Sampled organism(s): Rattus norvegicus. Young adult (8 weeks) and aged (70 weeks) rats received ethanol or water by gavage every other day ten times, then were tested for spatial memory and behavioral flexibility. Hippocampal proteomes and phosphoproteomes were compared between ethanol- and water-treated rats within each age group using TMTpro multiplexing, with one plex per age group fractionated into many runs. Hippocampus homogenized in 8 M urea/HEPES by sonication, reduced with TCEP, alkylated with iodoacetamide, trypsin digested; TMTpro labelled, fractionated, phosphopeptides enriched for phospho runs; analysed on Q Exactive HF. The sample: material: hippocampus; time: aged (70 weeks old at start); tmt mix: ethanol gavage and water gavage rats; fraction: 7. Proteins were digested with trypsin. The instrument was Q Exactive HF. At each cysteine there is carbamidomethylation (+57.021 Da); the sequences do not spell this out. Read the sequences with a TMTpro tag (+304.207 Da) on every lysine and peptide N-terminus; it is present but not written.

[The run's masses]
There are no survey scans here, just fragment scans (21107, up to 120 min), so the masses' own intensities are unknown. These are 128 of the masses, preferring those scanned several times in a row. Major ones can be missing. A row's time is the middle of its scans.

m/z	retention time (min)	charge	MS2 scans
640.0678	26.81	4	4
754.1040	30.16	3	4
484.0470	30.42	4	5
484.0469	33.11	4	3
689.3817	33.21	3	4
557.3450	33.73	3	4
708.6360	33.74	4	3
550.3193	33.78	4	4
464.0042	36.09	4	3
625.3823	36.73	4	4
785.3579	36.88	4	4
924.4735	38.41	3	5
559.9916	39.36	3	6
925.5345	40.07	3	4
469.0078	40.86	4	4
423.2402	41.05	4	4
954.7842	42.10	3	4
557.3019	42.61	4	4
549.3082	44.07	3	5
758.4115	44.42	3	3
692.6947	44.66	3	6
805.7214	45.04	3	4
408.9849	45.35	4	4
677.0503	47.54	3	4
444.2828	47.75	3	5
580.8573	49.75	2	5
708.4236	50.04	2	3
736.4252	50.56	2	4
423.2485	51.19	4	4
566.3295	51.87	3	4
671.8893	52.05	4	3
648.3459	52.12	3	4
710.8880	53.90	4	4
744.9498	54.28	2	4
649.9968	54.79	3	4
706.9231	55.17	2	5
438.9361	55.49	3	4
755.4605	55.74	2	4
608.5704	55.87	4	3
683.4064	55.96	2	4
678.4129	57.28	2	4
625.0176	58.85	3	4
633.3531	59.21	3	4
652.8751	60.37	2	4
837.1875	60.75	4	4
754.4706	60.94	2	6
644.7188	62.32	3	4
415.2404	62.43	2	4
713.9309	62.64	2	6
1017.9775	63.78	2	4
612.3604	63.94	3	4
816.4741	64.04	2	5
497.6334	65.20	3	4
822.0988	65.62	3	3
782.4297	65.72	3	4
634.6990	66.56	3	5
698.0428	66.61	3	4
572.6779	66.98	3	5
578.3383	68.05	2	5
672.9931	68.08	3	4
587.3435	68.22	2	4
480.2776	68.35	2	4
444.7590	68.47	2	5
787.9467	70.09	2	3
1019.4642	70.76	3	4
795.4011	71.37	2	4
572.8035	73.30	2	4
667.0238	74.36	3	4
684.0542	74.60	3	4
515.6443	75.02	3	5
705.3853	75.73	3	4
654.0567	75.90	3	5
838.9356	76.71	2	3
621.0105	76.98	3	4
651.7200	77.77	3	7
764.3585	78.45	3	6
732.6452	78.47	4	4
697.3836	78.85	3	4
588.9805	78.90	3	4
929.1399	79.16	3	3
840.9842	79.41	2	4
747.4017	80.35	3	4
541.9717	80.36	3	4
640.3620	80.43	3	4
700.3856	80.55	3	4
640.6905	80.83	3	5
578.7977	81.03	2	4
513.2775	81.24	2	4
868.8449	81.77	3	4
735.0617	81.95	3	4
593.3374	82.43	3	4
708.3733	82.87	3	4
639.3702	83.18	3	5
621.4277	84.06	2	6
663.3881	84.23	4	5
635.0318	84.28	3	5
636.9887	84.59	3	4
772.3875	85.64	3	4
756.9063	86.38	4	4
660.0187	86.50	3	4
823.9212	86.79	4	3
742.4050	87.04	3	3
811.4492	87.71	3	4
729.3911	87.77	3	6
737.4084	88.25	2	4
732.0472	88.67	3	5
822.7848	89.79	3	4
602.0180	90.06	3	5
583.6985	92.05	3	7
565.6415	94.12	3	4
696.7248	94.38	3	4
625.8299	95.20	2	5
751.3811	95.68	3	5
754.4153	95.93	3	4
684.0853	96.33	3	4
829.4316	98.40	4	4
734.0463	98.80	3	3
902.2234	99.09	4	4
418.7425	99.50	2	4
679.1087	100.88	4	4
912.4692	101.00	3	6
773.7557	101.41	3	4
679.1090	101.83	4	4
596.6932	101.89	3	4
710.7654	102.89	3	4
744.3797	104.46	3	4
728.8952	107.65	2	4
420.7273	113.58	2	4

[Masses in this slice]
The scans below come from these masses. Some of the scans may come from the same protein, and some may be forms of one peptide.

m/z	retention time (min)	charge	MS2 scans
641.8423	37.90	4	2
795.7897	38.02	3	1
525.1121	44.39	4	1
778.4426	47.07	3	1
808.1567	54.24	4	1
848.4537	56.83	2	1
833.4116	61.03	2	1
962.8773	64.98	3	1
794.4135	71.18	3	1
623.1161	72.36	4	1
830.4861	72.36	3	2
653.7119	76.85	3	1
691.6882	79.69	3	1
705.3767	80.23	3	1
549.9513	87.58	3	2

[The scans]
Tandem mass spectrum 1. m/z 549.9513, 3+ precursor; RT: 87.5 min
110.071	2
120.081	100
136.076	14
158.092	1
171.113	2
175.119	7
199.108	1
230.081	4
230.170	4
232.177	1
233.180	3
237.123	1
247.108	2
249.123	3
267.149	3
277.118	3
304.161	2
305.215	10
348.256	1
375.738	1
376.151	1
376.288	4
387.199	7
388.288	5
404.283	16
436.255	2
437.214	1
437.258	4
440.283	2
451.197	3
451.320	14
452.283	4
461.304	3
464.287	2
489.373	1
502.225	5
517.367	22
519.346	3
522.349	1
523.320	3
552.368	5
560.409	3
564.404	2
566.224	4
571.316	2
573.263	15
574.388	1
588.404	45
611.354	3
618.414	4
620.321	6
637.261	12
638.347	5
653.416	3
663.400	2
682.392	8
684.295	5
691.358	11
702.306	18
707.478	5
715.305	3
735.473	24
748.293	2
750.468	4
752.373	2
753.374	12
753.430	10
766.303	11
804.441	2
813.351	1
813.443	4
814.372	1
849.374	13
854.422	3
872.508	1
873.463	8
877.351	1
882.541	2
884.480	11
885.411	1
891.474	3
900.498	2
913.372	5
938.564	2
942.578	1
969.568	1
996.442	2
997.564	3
Candidate: VLAFFEADM(ox)ER 99%
Source protein: KIF-binding protein (Kifbp, Q4G074)
What each peak is: y1 = 175.119 | y2 = 304.161 | y3 = 451.197 | y4 = 566.224 | y5 = 637.261 | y6 = 766.303 | y7 = 913.372 | b1 = 404.283 | b2 = 517.367 | b3 = 588.404 | b4 = 735.473 | b5 = 882.541 | y1-NH3 = 158.092 | y3-CH4SO = 387.199 | y4-CH4SO = 502.225 | y5-CH4SO = 573.263 | y6-CH4SO = 702.306 | y6-H2O = 748.293 | y7-CH4SO = 849.374 | y8-CH4SO = 996.442 | a1 = 376.288 | a2 = 489.373 | a3 = 560.409 | a4 = 707.478 | internal-FE-CO = 249.123 | internal-FE = 277.118 | imm F = 120.081 | tag ion = 305.215

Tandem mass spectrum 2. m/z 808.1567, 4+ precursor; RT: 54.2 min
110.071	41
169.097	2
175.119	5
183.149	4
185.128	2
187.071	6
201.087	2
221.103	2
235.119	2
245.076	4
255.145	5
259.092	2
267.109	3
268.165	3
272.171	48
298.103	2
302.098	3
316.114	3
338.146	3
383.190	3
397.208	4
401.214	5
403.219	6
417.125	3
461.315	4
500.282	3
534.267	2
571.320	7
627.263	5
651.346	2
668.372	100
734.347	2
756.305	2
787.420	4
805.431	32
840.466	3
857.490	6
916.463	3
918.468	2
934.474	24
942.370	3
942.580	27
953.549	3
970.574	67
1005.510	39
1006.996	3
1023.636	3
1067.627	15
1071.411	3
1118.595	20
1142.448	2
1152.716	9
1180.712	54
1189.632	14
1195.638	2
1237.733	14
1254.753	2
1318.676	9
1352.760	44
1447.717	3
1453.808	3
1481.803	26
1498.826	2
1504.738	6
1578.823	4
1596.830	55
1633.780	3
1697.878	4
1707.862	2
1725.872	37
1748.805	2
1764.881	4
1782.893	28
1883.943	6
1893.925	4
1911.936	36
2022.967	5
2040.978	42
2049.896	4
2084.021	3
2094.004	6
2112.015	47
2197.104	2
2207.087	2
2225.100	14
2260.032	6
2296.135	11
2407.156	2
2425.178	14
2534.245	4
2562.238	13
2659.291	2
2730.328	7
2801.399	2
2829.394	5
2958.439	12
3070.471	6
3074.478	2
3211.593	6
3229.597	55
Candidate: RPGGAGGLPIGDEDEGEEALAEHPAVEPR 99%
Source protein: Protein phosphatase 1 regulatory subunit (Ppp1r12c, A0A0G2K4R1)
What each peak is: y1 = 175.119 | y2 = 272.171 | y3 = 401.214 | y4 = 500.282 | y5 = 571.320 | y6 = 668.372 | y7 = 805.431 | y7++ = 403.219 | y8 = 934.474 | y9 = 1005.510 | y10 = 1118.595 | y11 = 1189.632 | y12 = 1318.676 | y13 = 1447.717 | y14 = 1504.738 | y15 = 1633.780 | y16 = 1748.805 | y19 = 2049.896 | y21 = 2260.032 | b1 = 461.315 | b7 = 857.490 | b8 = 970.574 | b9 = 1067.627 | b10 = 1180.712 | b11 = 1237.733 | b12 = 1352.760 | b13 = 1481.803 | b14 = 1596.830 | b15 = 1725.872 | b16 = 1782.893 | b17 = 1911.936 | b18 = 2040.978 | b19 = 2112.015 | b20 = 2225.100 | b21 = 2296.135 | b22 = 2425.178 | b23 = 2562.238 | b24 = 2659.291 | b25 = 2730.328 | b26 = 2829.394 | b27 = 2958.439 | y2-NH3 = 255.145 | y6-NH3 = 651.346 | y7-H2O = 787.420 | y8-H2O = 916.463 | b7-NH3 = 840.466 | b8-NH3 = 953.549 | b14-H2O = 1578.823 | b15-H2O = 1707.862 | b16-H2O = 1764.881 | b17-H2O = 1893.925 | b18-H2O = 2022.967 | b19-H2O = 2094.004 | b20-H2O = 2207.087 | b22-H2O = 2407.156 | a8 = 942.580 | a10 = 1152.716 | a13 = 1453.808 | a15 = 1697.878 | a17 = 1883.943 | a19 = 2084.021 | a20 = 2197.104 | a23 = 2534.245 | a26 = 2801.399 | precursor = 3229.597 | internal-PA = 169.097 | internal-AL = 185.128 | internal-EG = 187.071 | internal-EA = 201.087 | internal-HP = 235.119 | internal-DE = 245.076 | internal-EE = 259.092 | internal-EH = 267.109 | internal-GLP = 268.165 | internal-EGE-H2O = 298.103 | internal-GDE = 302.098 | internal-EGE = 316.114 | internal-AEH = 338.146 | internal-PIGD = 383.190 | internal-PAVE = 397.208 | internal-GDED = 417.125 | internal-PIGDED = 627.263 | imm H = 110.071

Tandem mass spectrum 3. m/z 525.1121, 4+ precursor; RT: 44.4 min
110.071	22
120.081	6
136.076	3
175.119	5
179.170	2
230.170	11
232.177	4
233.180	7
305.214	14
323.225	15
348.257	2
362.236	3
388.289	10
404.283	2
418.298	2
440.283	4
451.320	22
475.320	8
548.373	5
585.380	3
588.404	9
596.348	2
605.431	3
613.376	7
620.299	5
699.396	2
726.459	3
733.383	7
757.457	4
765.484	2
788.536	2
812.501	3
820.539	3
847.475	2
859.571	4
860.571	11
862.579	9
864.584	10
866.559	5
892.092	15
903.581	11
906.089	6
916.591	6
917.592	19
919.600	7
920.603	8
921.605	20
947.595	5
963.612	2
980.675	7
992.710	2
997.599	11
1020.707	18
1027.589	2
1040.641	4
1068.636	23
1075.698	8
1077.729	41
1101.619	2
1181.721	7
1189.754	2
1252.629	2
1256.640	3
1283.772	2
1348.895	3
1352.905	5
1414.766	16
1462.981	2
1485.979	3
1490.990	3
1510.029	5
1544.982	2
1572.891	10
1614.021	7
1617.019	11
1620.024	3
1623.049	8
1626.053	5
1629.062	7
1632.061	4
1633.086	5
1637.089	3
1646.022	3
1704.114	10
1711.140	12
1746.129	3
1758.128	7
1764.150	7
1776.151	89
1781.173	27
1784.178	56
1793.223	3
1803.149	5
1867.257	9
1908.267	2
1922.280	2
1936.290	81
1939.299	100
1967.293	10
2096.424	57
Candidate: GLIKPPKK 90%
Source protein: SAM and SH3 domain containing 1 (Sash1, A0A8I6GLI1)
What each peak is: y1 = 451.320 | y3 = 980.675 | y4 = 1077.729 | y5 = 1510.029 | b1 = 362.236 | b2 = 475.320 | b3 = 588.404 | b4 = 1020.707 | a4 = 992.710 | tag ion = 305.214

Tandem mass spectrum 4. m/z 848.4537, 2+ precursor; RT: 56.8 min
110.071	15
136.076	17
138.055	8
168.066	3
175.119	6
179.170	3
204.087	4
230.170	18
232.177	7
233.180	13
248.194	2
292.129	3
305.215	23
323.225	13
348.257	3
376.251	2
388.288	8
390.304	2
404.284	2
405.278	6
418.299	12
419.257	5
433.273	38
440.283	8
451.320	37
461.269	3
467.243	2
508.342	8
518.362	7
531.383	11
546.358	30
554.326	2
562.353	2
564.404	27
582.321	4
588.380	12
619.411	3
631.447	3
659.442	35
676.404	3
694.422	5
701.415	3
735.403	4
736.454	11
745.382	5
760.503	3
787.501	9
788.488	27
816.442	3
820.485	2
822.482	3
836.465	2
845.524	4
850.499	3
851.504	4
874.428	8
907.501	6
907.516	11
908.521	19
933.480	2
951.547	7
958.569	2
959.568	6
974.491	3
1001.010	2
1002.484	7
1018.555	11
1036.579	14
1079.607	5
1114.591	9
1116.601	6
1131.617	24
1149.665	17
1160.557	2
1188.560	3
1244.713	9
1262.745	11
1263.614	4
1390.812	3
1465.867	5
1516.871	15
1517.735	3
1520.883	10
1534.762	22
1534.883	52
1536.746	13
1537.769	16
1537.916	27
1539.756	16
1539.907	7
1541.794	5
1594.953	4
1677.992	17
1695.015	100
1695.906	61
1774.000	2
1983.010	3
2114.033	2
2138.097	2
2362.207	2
Candidate: NYYEQWGK 90%
Source protein: Heterogeneous nuclear ribonucleoproteins A2/B1 (Hnrnpa2b1, A7VJC2)
What each peak is: y1 = 451.320 | y2 = 508.342 | y3 = 694.422 | y4 = 822.482 | y6 = 1114.591 | b1 = 419.257 | b2 = 582.321 | b3 = 745.382 | b4 = 874.428 | b5 = 1002.484 | b6 = 1188.560 | a2 = 554.326 | a5 = 974.491 | precursor = 1695.906 | imm Y = 136.076 | tag ion = 305.215

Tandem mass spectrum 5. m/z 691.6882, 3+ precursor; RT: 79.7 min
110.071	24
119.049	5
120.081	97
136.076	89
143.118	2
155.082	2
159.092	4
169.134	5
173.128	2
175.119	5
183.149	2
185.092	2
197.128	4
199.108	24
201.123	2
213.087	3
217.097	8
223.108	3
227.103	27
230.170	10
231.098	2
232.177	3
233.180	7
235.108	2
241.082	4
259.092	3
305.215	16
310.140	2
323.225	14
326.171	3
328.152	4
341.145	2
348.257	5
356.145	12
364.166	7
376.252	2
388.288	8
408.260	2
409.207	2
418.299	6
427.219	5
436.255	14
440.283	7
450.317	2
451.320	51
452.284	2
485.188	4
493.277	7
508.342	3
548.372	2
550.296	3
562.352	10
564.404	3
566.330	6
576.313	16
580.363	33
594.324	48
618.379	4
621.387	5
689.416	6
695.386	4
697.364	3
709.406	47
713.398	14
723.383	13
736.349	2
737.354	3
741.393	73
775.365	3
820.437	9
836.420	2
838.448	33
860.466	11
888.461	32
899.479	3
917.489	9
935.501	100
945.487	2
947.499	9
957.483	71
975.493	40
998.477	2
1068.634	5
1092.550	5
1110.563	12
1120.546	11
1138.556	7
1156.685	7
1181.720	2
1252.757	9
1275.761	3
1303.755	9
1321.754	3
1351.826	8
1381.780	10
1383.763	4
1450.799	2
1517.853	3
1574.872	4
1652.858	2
Candidate: MGTFFSYPEEEK 99%
Source protein: SAM and SH3 domain containing 1 (Sash1, A0A8I6GLI1)
What each peak is: y1 = 451.320 | y2 = 580.363 | y3 = 709.406 | y4 = 838.448 | y5 = 935.501 | b1 = 436.255 | b2 = 493.277 | b3 = 594.324 | b4 = 741.393 | b5 = 888.461 | b6 = 975.493 | b7 = 1138.556 | y2-H2O = 562.352 | y4-H2O = 820.437 | y5-H2O = 917.489 | b3-H2O = 576.313 | b4-H2O = 723.383 | b6-H2O = 957.483 | b7-H2O = 1120.546 | a1 = 408.260 | a3 = 566.330 | a4 = 713.398 | a5 = 860.466 | a6 = 947.499 | a7 = 1110.563 | internal-PE-CO = 199.108 | internal-FS-H2O = 217.097 | internal-PE = 227.103 | internal-EE-CO = 231.098 | internal-FS = 235.108 | internal-EE-H2O = 241.082 | internal-EE = 259.092 | internal-PEE = 356.145 | internal-PEEE = 485.188 | imm F = 120.081 | imm Y = 136.076 | tag ion = 305.215

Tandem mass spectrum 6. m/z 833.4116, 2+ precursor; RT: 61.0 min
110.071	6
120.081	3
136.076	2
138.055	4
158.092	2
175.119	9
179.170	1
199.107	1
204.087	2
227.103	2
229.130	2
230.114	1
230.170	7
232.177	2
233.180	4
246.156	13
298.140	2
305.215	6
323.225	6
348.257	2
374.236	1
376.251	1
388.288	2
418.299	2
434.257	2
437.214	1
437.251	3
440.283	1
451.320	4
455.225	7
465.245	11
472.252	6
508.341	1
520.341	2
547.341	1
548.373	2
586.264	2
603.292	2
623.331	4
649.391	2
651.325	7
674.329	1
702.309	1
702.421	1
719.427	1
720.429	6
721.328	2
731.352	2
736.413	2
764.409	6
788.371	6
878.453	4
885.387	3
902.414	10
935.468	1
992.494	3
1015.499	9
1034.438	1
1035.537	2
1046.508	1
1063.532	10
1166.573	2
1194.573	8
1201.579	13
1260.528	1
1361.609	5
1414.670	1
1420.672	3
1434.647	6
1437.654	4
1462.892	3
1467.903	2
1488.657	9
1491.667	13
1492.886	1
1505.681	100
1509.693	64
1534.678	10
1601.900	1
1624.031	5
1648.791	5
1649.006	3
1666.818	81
Candidate: CWLNGGAMPEAR 99%
Source protein: Protein phosphatase 1 regulatory subunit (Ppp1r12c, A0A0G2K4R1)
What each peak is: y1 = 175.119 | y2 = 246.156 | y4 = 472.252 | y5 = 603.292 | y6 = 674.329 | y7 = 731.352 | y8 = 788.371 | y9 = 902.414 | y10 = 1015.499 | y11 = 1201.579 | b1 = 465.245 | b2 = 651.325 | b3 = 764.409 | b4 = 878.453 | b5 = 935.468 | b6 = 992.494 | b7 = 1063.532 | b8 = 1194.573 | b10 = 1420.672 | y1-NH3 = 158.092 | y2-NH3 = 229.130 | y4-NH3 = 455.225 | y5-NH3 = 586.264 | y9-NH3 = 885.387 | b7-NH3 = 1046.508 | a1 = 437.251 | a2 = 623.331 | a3 = 736.413 | a7 = 1035.537 | a8 = 1166.573 | internal-PEA = 298.140 | tag ion = 305.215

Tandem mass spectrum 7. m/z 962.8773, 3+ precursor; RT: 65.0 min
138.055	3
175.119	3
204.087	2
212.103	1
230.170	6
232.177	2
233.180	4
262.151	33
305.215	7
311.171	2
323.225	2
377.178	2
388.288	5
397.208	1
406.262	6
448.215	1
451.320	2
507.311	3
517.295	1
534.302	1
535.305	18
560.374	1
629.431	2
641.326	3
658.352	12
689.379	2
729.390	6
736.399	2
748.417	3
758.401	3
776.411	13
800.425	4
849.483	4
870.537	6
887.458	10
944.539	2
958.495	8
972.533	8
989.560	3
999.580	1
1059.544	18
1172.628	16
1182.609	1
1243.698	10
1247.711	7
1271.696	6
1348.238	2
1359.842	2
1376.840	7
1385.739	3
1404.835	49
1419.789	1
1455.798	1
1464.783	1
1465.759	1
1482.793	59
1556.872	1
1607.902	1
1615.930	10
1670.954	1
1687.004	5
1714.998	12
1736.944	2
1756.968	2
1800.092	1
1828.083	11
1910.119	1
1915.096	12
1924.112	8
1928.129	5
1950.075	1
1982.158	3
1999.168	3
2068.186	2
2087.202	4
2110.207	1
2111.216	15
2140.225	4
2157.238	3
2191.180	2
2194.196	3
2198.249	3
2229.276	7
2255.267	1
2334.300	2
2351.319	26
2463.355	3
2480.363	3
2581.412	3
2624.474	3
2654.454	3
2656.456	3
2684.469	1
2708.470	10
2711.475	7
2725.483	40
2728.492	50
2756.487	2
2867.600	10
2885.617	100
Candidate: TEPGSPVKPNVLTASAAPLADSR 99%
Source protein: Protein phosphatase 1 regulatory subunit (Ppp1r12c, A0A0G2K4R1)
What each peak is: y1 = 175.119 | y2 = 262.151 | y3 = 377.178 | y4 = 448.215 | y6 = 658.352 | y7 = 729.390 | y8 = 800.425 | y9 = 887.458 | y10 = 958.495 | y11 = 1059.544 | y12 = 1172.628 | y13 = 1271.696 | y14 = 1385.739 | y15 = 1482.793 | y16 = 1915.096 | y18 = 2111.216 | y19 = 2198.249 | y20 = 2255.267 | b1 = 406.262 | b2 = 535.305 | b4 = 689.379 | b5 = 776.411 | b7 = 972.533 | b8 = 1404.835 | b10 = 1615.930 | b11 = 1714.998 | b12 = 1828.083 | b15 = 2087.202 | b17 = 2229.276 | y6-NH3 = 641.326 | y15-H2O = 1464.783 | y15-NH3 = 1465.759 | y21-H2O = 2334.300 | y22-H2O = 2463.355 | b2-H2O = 517.295 | b5-H2O = 758.401 | b11-NH3++ = 849.483 | b14-H2O = 1982.158 | b16-H2O = 2140.225 | b22-NH3++ = 1348.238 | a2 = 507.311 | a5 = 748.417 | a7 = 944.539 | a8 = 1376.840 | a11 = 1687.004 | a12 = 1800.092 | internal-PN = 212.103 | internal-PNV = 311.171 | internal-PLAD = 397.208 | internal-PVK = 629.431 | internal-PGSPVK = 870.537 | tag ion = 305.215

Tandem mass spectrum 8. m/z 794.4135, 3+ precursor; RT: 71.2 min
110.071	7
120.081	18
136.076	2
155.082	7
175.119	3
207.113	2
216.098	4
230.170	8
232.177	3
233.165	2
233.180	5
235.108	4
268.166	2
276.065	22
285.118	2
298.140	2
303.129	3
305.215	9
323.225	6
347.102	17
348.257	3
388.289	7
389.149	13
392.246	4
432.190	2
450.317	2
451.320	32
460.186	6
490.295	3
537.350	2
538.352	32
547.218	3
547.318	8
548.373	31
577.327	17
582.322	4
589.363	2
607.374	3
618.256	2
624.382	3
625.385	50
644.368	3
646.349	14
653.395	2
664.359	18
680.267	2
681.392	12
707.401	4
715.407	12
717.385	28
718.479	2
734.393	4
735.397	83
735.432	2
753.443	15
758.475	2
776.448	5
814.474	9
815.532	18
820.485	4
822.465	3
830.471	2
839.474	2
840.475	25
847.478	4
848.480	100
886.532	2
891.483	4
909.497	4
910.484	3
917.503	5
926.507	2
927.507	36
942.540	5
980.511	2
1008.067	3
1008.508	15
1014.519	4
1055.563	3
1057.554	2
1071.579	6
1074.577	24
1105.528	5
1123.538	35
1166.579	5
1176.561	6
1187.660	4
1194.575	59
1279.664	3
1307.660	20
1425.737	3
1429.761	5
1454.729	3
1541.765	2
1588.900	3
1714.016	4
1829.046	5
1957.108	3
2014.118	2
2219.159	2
Candidate: SGQSALCDALFSSQSSK 99%
Source protein: E3 SUMO-protein ligase RanBP2 (Ranbp2, A0A8I5YC36)
What each peak is: y1 = 451.320 | y2 = 538.352 | y3 = 625.385 | y4 = 753.443 | y5 = 840.475 | y6 = 927.507 | y7 = 1074.577 | y8 = 1187.660 | b1 = 392.246 | b3 = 577.327 | b4 = 664.359 | b5 = 735.397 | b6 = 848.480 | b7 = 1008.508 | b8 = 1123.538 | b9 = 1194.575 | b10 = 1307.660 | b11 = 1454.729 | b12 = 1541.765 | y3-H2O = 607.374 | y4-H2O = 735.432 | y5-H2O = 822.465 | y6-H2O = 909.497 | y6-NH3 = 910.484 | y7-NH3 = 1057.554 | b4-H2O = 646.349 | b5-H2O = 717.385 | b6-H2O = 830.471 | b8-H2O = 1105.528 | b9-H2O = 1176.561 | a5 = 707.401 | a6 = 820.485 | a7 = 980.511 | a9 = 1166.579 | a10 = 1279.664 | internal-FS-CO = 207.113 | internal-QS = 216.098 | internal-FS = 235.108 | internal-CD = 276.065 | internal-SSQ-H2O = 285.118 | internal-SSQ = 303.129 | internal-CDA = 347.102 | internal-LCD = 389.149 | internal-SALC = 432.190 | internal-ALCD = 460.186 | imm F = 120.081 | tag ion = 305.215

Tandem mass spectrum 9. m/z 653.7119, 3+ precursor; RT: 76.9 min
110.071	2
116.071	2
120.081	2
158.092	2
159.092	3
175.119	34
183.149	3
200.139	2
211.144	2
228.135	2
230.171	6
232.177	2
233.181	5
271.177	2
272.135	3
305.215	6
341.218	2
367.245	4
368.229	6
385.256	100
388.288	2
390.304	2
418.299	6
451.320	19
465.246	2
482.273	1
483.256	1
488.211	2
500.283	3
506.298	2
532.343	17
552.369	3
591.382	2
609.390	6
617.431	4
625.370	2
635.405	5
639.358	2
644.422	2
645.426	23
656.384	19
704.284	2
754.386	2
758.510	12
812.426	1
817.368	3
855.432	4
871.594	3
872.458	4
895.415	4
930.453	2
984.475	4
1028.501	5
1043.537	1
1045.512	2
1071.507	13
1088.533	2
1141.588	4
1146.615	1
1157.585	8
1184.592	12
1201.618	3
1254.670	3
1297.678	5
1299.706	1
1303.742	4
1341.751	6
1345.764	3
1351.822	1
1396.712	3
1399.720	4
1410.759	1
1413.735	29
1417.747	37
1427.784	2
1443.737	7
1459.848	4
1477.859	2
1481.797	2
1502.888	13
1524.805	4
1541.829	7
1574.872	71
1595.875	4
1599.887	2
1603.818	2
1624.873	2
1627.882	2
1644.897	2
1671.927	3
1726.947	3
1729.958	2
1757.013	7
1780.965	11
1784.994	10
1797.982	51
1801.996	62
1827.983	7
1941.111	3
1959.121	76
Candidate: INIILSETDRDPLR 99%
Source protein: NIF3-like protein 1 (Nif3l1, Q4V7D6)
What each peak is: y1 = 175.119 | y3 = 385.256 | y4 = 500.283 | y5 = 656.384 | y7 = 872.458 | y9 = 1088.533 | y10 = 1201.618 | y12 = 1427.784 | y13 = 1541.829 | b1 = 418.299 | b2 = 532.343 | b3 = 645.426 | b4 = 758.510 | b5 = 871.594 | b9 = 1303.742 | b10 = 1459.848 | b11 = 1574.872 | b12 = 1671.927 | b13 = 1784.994 | y1-NH3 = 158.092 | y2-NH3 = 271.177 | y3-H2O = 367.245 | y3-NH3 = 368.229 | y4-H2O = 482.273 | y4-NH3 = 483.256 | y5-NH3 = 639.358 | y6-NH3 = 754.386 | y7-NH3 = 855.432 | y8-NH3 = 984.475 | y9-NH3 = 1071.507 | y10-NH3 = 1184.592 | y11-NH3 = 1297.678 | y12-NH3 = 1410.759 | y13-NH3 = 1524.805 | a1 = 390.304 | a3 = 617.431 | a13 = 1757.013 | precursor = 1959.121 | internal-PL-CO = 183.149 | internal-NI-CO = 200.139 | internal-PL = 211.144 | internal-NI = 228.135 | internal-DR = 272.135 | internal-NII = 341.218 | internal-TDRD = 488.211 | tag ion = 305.215

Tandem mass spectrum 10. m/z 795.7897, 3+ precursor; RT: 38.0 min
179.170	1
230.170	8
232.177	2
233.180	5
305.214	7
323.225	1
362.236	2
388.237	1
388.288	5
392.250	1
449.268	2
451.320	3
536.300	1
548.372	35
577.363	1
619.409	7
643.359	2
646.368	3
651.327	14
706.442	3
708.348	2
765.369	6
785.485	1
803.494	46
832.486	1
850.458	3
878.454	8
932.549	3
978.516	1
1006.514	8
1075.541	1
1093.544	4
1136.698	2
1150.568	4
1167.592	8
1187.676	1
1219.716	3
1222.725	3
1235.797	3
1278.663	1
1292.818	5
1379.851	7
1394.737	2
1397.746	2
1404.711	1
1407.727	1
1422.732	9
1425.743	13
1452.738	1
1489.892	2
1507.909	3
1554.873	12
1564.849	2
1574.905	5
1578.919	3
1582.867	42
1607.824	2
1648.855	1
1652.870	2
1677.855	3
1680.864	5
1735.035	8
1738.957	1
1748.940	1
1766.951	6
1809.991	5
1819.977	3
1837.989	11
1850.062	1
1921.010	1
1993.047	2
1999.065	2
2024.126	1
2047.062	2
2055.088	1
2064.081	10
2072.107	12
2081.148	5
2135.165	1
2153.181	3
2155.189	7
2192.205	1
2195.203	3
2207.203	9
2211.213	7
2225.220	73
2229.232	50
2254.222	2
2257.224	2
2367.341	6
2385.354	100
Candidate: GSSDGGLQSGKPSAPK 99%
Source protein: Proline-, glutamic acid- and leucine-rich protein 1 (Pelp1, Q56B11)
What each peak is: y1 = 451.320 | y2 = 548.372 | y3 = 619.409 | y4 = 706.442 | y5 = 803.494 | y6 = 1235.797 | y7 = 1292.818 | y8 = 1379.851 | y9 = 1507.909 | y12 = 1735.035 | y13 = 1850.062 | y14+++ = 646.368 | y15 = 2024.126 | b1 = 362.236 | b2 = 449.268 | b3 = 536.300 | b4 = 651.327 | b5 = 708.348 | b6 = 765.369 | b7 = 878.454 | b8 = 1006.514 | b9 = 1093.544 | b10 = 1150.568 | b11 = 1582.867 | b13 = 1766.951 | b14 = 1837.989 | y5-H2O = 785.485 | y9-H2O = 1489.892 | b9-H2O = 1075.541 | b11-H2O = 1564.849 | b13-H2O = 1748.940 | b14-H2O = 1819.977 | a7 = 850.458 | a8 = 978.516 | a11 = 1554.873 | a13 = 1738.957 | a14 = 1809.991 | precursor = 2385.354 | internal-SGK = 577.363 | tag ion = 305.214

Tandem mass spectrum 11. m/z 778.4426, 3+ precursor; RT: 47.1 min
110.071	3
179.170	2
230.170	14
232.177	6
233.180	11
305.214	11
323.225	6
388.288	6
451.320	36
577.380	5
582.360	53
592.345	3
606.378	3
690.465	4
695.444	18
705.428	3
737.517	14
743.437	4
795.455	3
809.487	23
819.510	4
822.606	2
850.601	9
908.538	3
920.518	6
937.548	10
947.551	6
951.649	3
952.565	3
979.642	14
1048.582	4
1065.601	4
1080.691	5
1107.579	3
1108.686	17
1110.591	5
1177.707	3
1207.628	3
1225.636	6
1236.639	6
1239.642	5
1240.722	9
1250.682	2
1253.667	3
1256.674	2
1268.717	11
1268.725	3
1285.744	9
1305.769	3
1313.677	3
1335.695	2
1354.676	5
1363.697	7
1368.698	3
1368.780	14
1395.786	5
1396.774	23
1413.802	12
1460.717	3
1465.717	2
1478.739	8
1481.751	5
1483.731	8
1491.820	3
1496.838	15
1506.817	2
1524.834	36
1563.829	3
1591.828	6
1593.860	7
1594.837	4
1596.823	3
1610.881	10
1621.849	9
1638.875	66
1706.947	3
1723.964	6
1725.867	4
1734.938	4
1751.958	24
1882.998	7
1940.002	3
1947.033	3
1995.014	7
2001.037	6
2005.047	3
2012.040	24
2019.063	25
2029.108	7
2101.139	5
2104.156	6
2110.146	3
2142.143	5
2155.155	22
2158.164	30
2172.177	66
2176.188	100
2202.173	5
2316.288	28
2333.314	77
Candidate: KIEECQQNIMK 99%
Source protein: E3 SUMO-protein ligase RanBP2 (Ranbp2, A0A8I5YC36)
What each peak is: y1 = 451.320 | y2 = 582.360 | y3 = 695.444 | y4 = 809.487 | y5 = 937.548 | y6 = 1065.601 | y7 = 1225.636 | y8 = 1354.676 | y9 = 1483.731 | b1 = 737.517 | b2 = 850.601 | b3 = 979.642 | b4 = 1108.686 | b5 = 1268.717 | b6 = 1396.774 | b7 = 1524.834 | b8 = 1638.875 | b9 = 1751.958 | b10 = 1882.998 | y5-NH3 = 920.518 | y6-NH3 = 1048.582 | y9-H2O = 1465.717 | b7-H2O = 1506.817 | b8-NH3 = 1621.849 | b9-NH3 = 1734.938 | a2 = 822.606 | a3 = 951.649 | a4 = 1080.691 | a5 = 1240.722 | a6 = 1368.780 | a7 = 1496.838 | a8 = 1610.881 | a9 = 1723.964 | precursor = 2333.314 | tag ion = 305.214

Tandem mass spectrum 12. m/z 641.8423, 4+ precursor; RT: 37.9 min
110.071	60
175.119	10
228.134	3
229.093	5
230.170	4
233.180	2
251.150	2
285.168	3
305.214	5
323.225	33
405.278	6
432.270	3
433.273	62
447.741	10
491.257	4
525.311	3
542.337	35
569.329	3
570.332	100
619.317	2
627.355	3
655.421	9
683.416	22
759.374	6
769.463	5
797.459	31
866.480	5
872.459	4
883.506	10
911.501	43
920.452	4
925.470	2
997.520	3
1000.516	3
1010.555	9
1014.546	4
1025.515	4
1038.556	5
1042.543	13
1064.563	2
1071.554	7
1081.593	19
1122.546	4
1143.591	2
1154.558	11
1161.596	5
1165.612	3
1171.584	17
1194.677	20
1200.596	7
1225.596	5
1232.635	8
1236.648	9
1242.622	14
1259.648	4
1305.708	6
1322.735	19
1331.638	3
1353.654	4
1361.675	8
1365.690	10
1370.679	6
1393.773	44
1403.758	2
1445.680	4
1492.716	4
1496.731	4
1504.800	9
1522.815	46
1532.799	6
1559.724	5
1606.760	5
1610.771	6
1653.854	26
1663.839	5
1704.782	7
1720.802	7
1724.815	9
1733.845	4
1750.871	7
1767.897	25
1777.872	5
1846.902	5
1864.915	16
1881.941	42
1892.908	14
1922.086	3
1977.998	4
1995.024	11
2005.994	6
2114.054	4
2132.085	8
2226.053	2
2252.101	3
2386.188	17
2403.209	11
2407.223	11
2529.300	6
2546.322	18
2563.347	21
Candidate: none found

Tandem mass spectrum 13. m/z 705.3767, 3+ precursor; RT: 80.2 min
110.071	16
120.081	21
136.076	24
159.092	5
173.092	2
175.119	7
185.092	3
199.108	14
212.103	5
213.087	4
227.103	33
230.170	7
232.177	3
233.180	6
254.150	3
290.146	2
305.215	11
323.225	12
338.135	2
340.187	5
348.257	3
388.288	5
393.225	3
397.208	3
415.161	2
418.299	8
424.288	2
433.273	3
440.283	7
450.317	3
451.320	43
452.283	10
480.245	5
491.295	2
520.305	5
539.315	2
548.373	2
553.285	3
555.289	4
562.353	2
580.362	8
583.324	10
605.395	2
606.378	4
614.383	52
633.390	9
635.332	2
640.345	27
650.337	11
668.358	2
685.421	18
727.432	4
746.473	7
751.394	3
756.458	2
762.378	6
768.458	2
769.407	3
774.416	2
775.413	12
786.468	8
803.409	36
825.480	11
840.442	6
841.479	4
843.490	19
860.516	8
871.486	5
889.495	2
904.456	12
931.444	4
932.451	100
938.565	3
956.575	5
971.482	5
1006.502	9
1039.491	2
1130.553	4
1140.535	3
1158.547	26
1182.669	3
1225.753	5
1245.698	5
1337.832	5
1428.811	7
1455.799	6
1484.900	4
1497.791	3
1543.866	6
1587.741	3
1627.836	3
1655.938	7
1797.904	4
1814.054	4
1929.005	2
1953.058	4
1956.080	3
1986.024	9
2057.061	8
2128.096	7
Candidate: FMGYEPELGTAYK 99%
Source protein: Spermatogenesis-associated protein 2 (Spata2, Q66HP6)
What each peak is: y1 = 451.320 | y2 = 614.383 | y3 = 685.421 | y4 = 786.468 | y5 = 843.490 | y6 = 956.575 | y8 = 1182.669 | b1 = 452.283 | b2 = 583.324 | b3 = 640.345 | b4 = 803.409 | b5 = 932.451 | b7 = 1158.547 | y4-H2O = 768.458 | y5-H2O = 825.480 | y6-H2O = 938.565 | b7-H2O = 1140.535 | a1 = 424.288 | a4 = 775.413 | a5 = 904.456 | a7 = 1130.553 | internal-TA = 173.092 | internal-EP-CO = 199.108 | internal-EP = 227.103 | internal-PEL = 340.187 | internal-PELG = 397.208 | imm F = 120.081 | imm Y = 136.076 | tag ion = 305.215

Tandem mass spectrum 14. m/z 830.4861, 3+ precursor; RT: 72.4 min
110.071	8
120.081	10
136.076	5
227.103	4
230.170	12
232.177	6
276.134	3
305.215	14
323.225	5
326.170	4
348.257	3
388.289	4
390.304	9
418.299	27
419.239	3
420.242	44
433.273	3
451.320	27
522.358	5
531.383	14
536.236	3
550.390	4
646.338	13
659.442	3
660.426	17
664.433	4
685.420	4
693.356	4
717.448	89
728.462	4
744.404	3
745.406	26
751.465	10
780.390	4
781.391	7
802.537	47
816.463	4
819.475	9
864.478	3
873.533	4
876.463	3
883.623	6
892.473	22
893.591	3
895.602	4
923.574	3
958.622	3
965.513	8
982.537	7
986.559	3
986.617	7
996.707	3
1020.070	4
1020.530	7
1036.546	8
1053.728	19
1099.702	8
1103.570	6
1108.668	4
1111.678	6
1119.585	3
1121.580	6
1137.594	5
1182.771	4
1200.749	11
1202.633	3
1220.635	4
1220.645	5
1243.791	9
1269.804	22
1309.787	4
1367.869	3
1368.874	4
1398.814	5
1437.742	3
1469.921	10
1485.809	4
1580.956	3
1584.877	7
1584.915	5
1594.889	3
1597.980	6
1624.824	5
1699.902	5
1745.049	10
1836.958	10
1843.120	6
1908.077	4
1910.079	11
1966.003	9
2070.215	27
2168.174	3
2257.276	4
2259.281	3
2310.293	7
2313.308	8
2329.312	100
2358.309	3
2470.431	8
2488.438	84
Candidate: DPEVFQTVSEGLKK 99%
Source protein: EH domain-containing protein 3 (Ehd3, Q8R491)
What each peak is: y1 = 451.320 | y2 = 883.623 | y3 = 996.707 | y4 = 1053.728 | y5 = 1182.771 | y6 = 1269.804 | y7 = 1368.874 | y8 = 1469.921 | y9 = 1597.980 | y10 = 1745.049 | y13 = 2070.215 | b1 = 420.242 | b3 = 646.338 | b4 = 745.406 | b5 = 892.473 | b6 = 1020.530 | b7 = 1121.580 | b8 = 1220.645 | b13++ = 1020.070 | y9-NH3 = 1580.956 | b7-H2O = 1103.570 | b8-H2O = 1202.633 | a5 = 864.478 | internal-PEV = 326.170 | imm F = 120.081 | tag ion = 305.215

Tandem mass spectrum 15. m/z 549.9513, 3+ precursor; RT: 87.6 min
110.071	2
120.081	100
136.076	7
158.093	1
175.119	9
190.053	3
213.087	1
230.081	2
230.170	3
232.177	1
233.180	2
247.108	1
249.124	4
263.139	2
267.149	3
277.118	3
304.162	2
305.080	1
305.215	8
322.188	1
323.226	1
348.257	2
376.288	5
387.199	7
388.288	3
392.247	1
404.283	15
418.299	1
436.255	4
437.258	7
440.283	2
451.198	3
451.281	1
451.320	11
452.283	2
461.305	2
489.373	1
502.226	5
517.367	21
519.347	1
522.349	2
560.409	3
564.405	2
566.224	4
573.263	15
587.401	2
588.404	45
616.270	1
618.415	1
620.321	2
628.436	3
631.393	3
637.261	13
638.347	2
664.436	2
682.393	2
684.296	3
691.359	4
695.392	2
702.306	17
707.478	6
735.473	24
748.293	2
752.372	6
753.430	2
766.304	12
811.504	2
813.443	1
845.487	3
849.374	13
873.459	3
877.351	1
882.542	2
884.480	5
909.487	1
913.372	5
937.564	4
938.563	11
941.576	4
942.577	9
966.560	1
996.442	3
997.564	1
Same precursor as scan 1 and at about the same time. The peaks in common include that scan's b5, y1, y2, y3, y4, y5, y6 and y7.
Candidate: VLAFFEADM(ox)ER 99%
Source protein: KIF-binding protein (Kifbp, Q4G074)
What each peak is: y1 = 175.119 | y2 = 304.162 | y3 = 451.198 | y4 = 566.224 | y5 = 637.261 | y6 = 766.304 | y7 = 913.372 | b1 = 404.283 | b2 = 517.367 | b3 = 588.404 | b4 = 735.473 | b5 = 882.542 | y1-NH3 = 158.093 | y3-CH4SO = 387.199 | y4-CH4SO = 502.226 | y5-CH4SO = 573.263 | y6-CH4SO = 702.306 | y6-H2O = 748.293 | y7-CH4SO = 849.374 | y8-CH4SO = 996.442 | a1 = 376.288 | a2 = 489.373 | a3 = 560.409 | a4 = 707.478 | internal-FE-CO = 249.124 | internal-FE = 277.118 | imm F = 120.081 | tag ion = 305.215

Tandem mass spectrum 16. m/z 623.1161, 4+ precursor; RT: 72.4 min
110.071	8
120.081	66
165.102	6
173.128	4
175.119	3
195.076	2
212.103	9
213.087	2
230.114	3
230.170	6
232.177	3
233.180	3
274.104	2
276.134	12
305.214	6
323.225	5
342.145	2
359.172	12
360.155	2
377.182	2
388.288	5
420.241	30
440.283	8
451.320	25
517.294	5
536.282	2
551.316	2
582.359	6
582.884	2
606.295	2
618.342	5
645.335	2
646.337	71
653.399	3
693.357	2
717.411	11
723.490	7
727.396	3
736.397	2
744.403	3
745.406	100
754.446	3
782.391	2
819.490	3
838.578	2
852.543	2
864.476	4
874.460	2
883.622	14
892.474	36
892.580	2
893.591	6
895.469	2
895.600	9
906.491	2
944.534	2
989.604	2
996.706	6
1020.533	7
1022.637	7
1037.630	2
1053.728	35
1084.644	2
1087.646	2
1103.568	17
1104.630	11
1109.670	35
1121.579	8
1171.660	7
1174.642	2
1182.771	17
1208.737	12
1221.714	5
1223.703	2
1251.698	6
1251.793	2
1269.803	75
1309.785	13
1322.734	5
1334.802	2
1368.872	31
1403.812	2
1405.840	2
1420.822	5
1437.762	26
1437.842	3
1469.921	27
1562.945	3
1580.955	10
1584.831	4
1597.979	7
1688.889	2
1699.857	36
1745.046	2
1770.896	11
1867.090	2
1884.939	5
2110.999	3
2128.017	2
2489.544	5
Same neutral mass as scan 14, in a different charge state and at about the same time. The peaks in common include scan 14's y3, y4, y5, y6, y7, y8, y9 and y10.
Candidate: DPEVFQTVSEGLKK 99%
Source protein: EH domain-containing protein 3 (Ehd3, Q8R491)
What each peak is: y1 = 451.320 | y2 = 883.622 | y3 = 996.706 | y4 = 1053.728 | y5 = 1182.771 | y6 = 1269.803 | y7 = 1368.872 | y8 = 1469.921 | y9 = 1597.979 | y10 = 1745.046 | y10+++ = 582.359 | b1 = 420.241 | b2 = 517.294 | b3 = 646.337 | b4 = 745.406 | b5 = 892.474 | b6 = 1020.533 | b7 = 1121.579 | y5-H2O++ = 582.884 | y6-H2O = 1251.793 | y9-NH3 = 1580.955 | b4-H2O = 727.396 | b5-H2O = 874.460 | b7-H2O = 1103.568 | a3 = 618.342 | a4 = 717.411 | a5 = 864.476 | internal-QT-H2O = 212.103 | internal-QT = 230.114 | internal-SEG = 274.104 | internal-FQ = 276.134 | internal-FQT-H2O = 359.172 | internal-FQT = 377.182 | imm F = 120.081 | tag ion = 305.214

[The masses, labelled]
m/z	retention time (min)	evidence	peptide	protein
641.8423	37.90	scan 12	unassigned	-
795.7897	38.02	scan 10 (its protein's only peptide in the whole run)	GSSDGGLQSGKPSAPK	Pelp1 (rests on one peptide)
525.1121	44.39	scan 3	GLIKPPKK	Sash1
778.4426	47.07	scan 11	KIEECQQNIMK	Ranbp2
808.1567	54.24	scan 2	RPGGAGGLPIGDEDEGEEALAEHPAVEPR	Ppp1r12c
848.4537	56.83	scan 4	NYYEQWGK	Hnrnpa2b1
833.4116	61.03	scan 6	CWLNGGAMPEAR	Ppp1r12c
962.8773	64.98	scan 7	TEPGSPVKPNVLTASAAPLADSR	Ppp1r12c
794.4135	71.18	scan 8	SGQSALCDALFSSQSSK	Ranbp2
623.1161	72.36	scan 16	DPEVFQTVSEGLKK	Ehd3
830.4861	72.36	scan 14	DPEVFQTVSEGLKK	Ehd3
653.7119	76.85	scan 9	INIILSETDRDPLR	Nif3l1
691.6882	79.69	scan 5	MGTFFSYPEEEK	Sash1
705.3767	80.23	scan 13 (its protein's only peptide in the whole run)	FMGYEPELGTAYK	Spata2 (rests on one peptide)
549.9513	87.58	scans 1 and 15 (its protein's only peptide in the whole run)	VLAFFEADM(ox)ER	Kifbp (rests on one peptide)

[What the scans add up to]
- Scans 2, 6 and 7: 3 peptides of Protein phosphatase 1 regulatory subunit (Ppp1r12c, A0A0G2K4R1). These scans cover residues 215-226, 368-396 and 504-526 of its 784 residues.
- Scans 3 and 5: 2 peptides of SAM and SH3 domain containing 1 (Sash1, A0A8I6GLI1). These scans cover residues 358-377 of its 1397 residues.
- Scans 8 and 11: 2 peptides of E3 SUMO-protein ligase RanBP2 (Ranbp2, A0A8I5YC36). These scans cover residues 380-396 and 2926-2936 of its 3114 residues.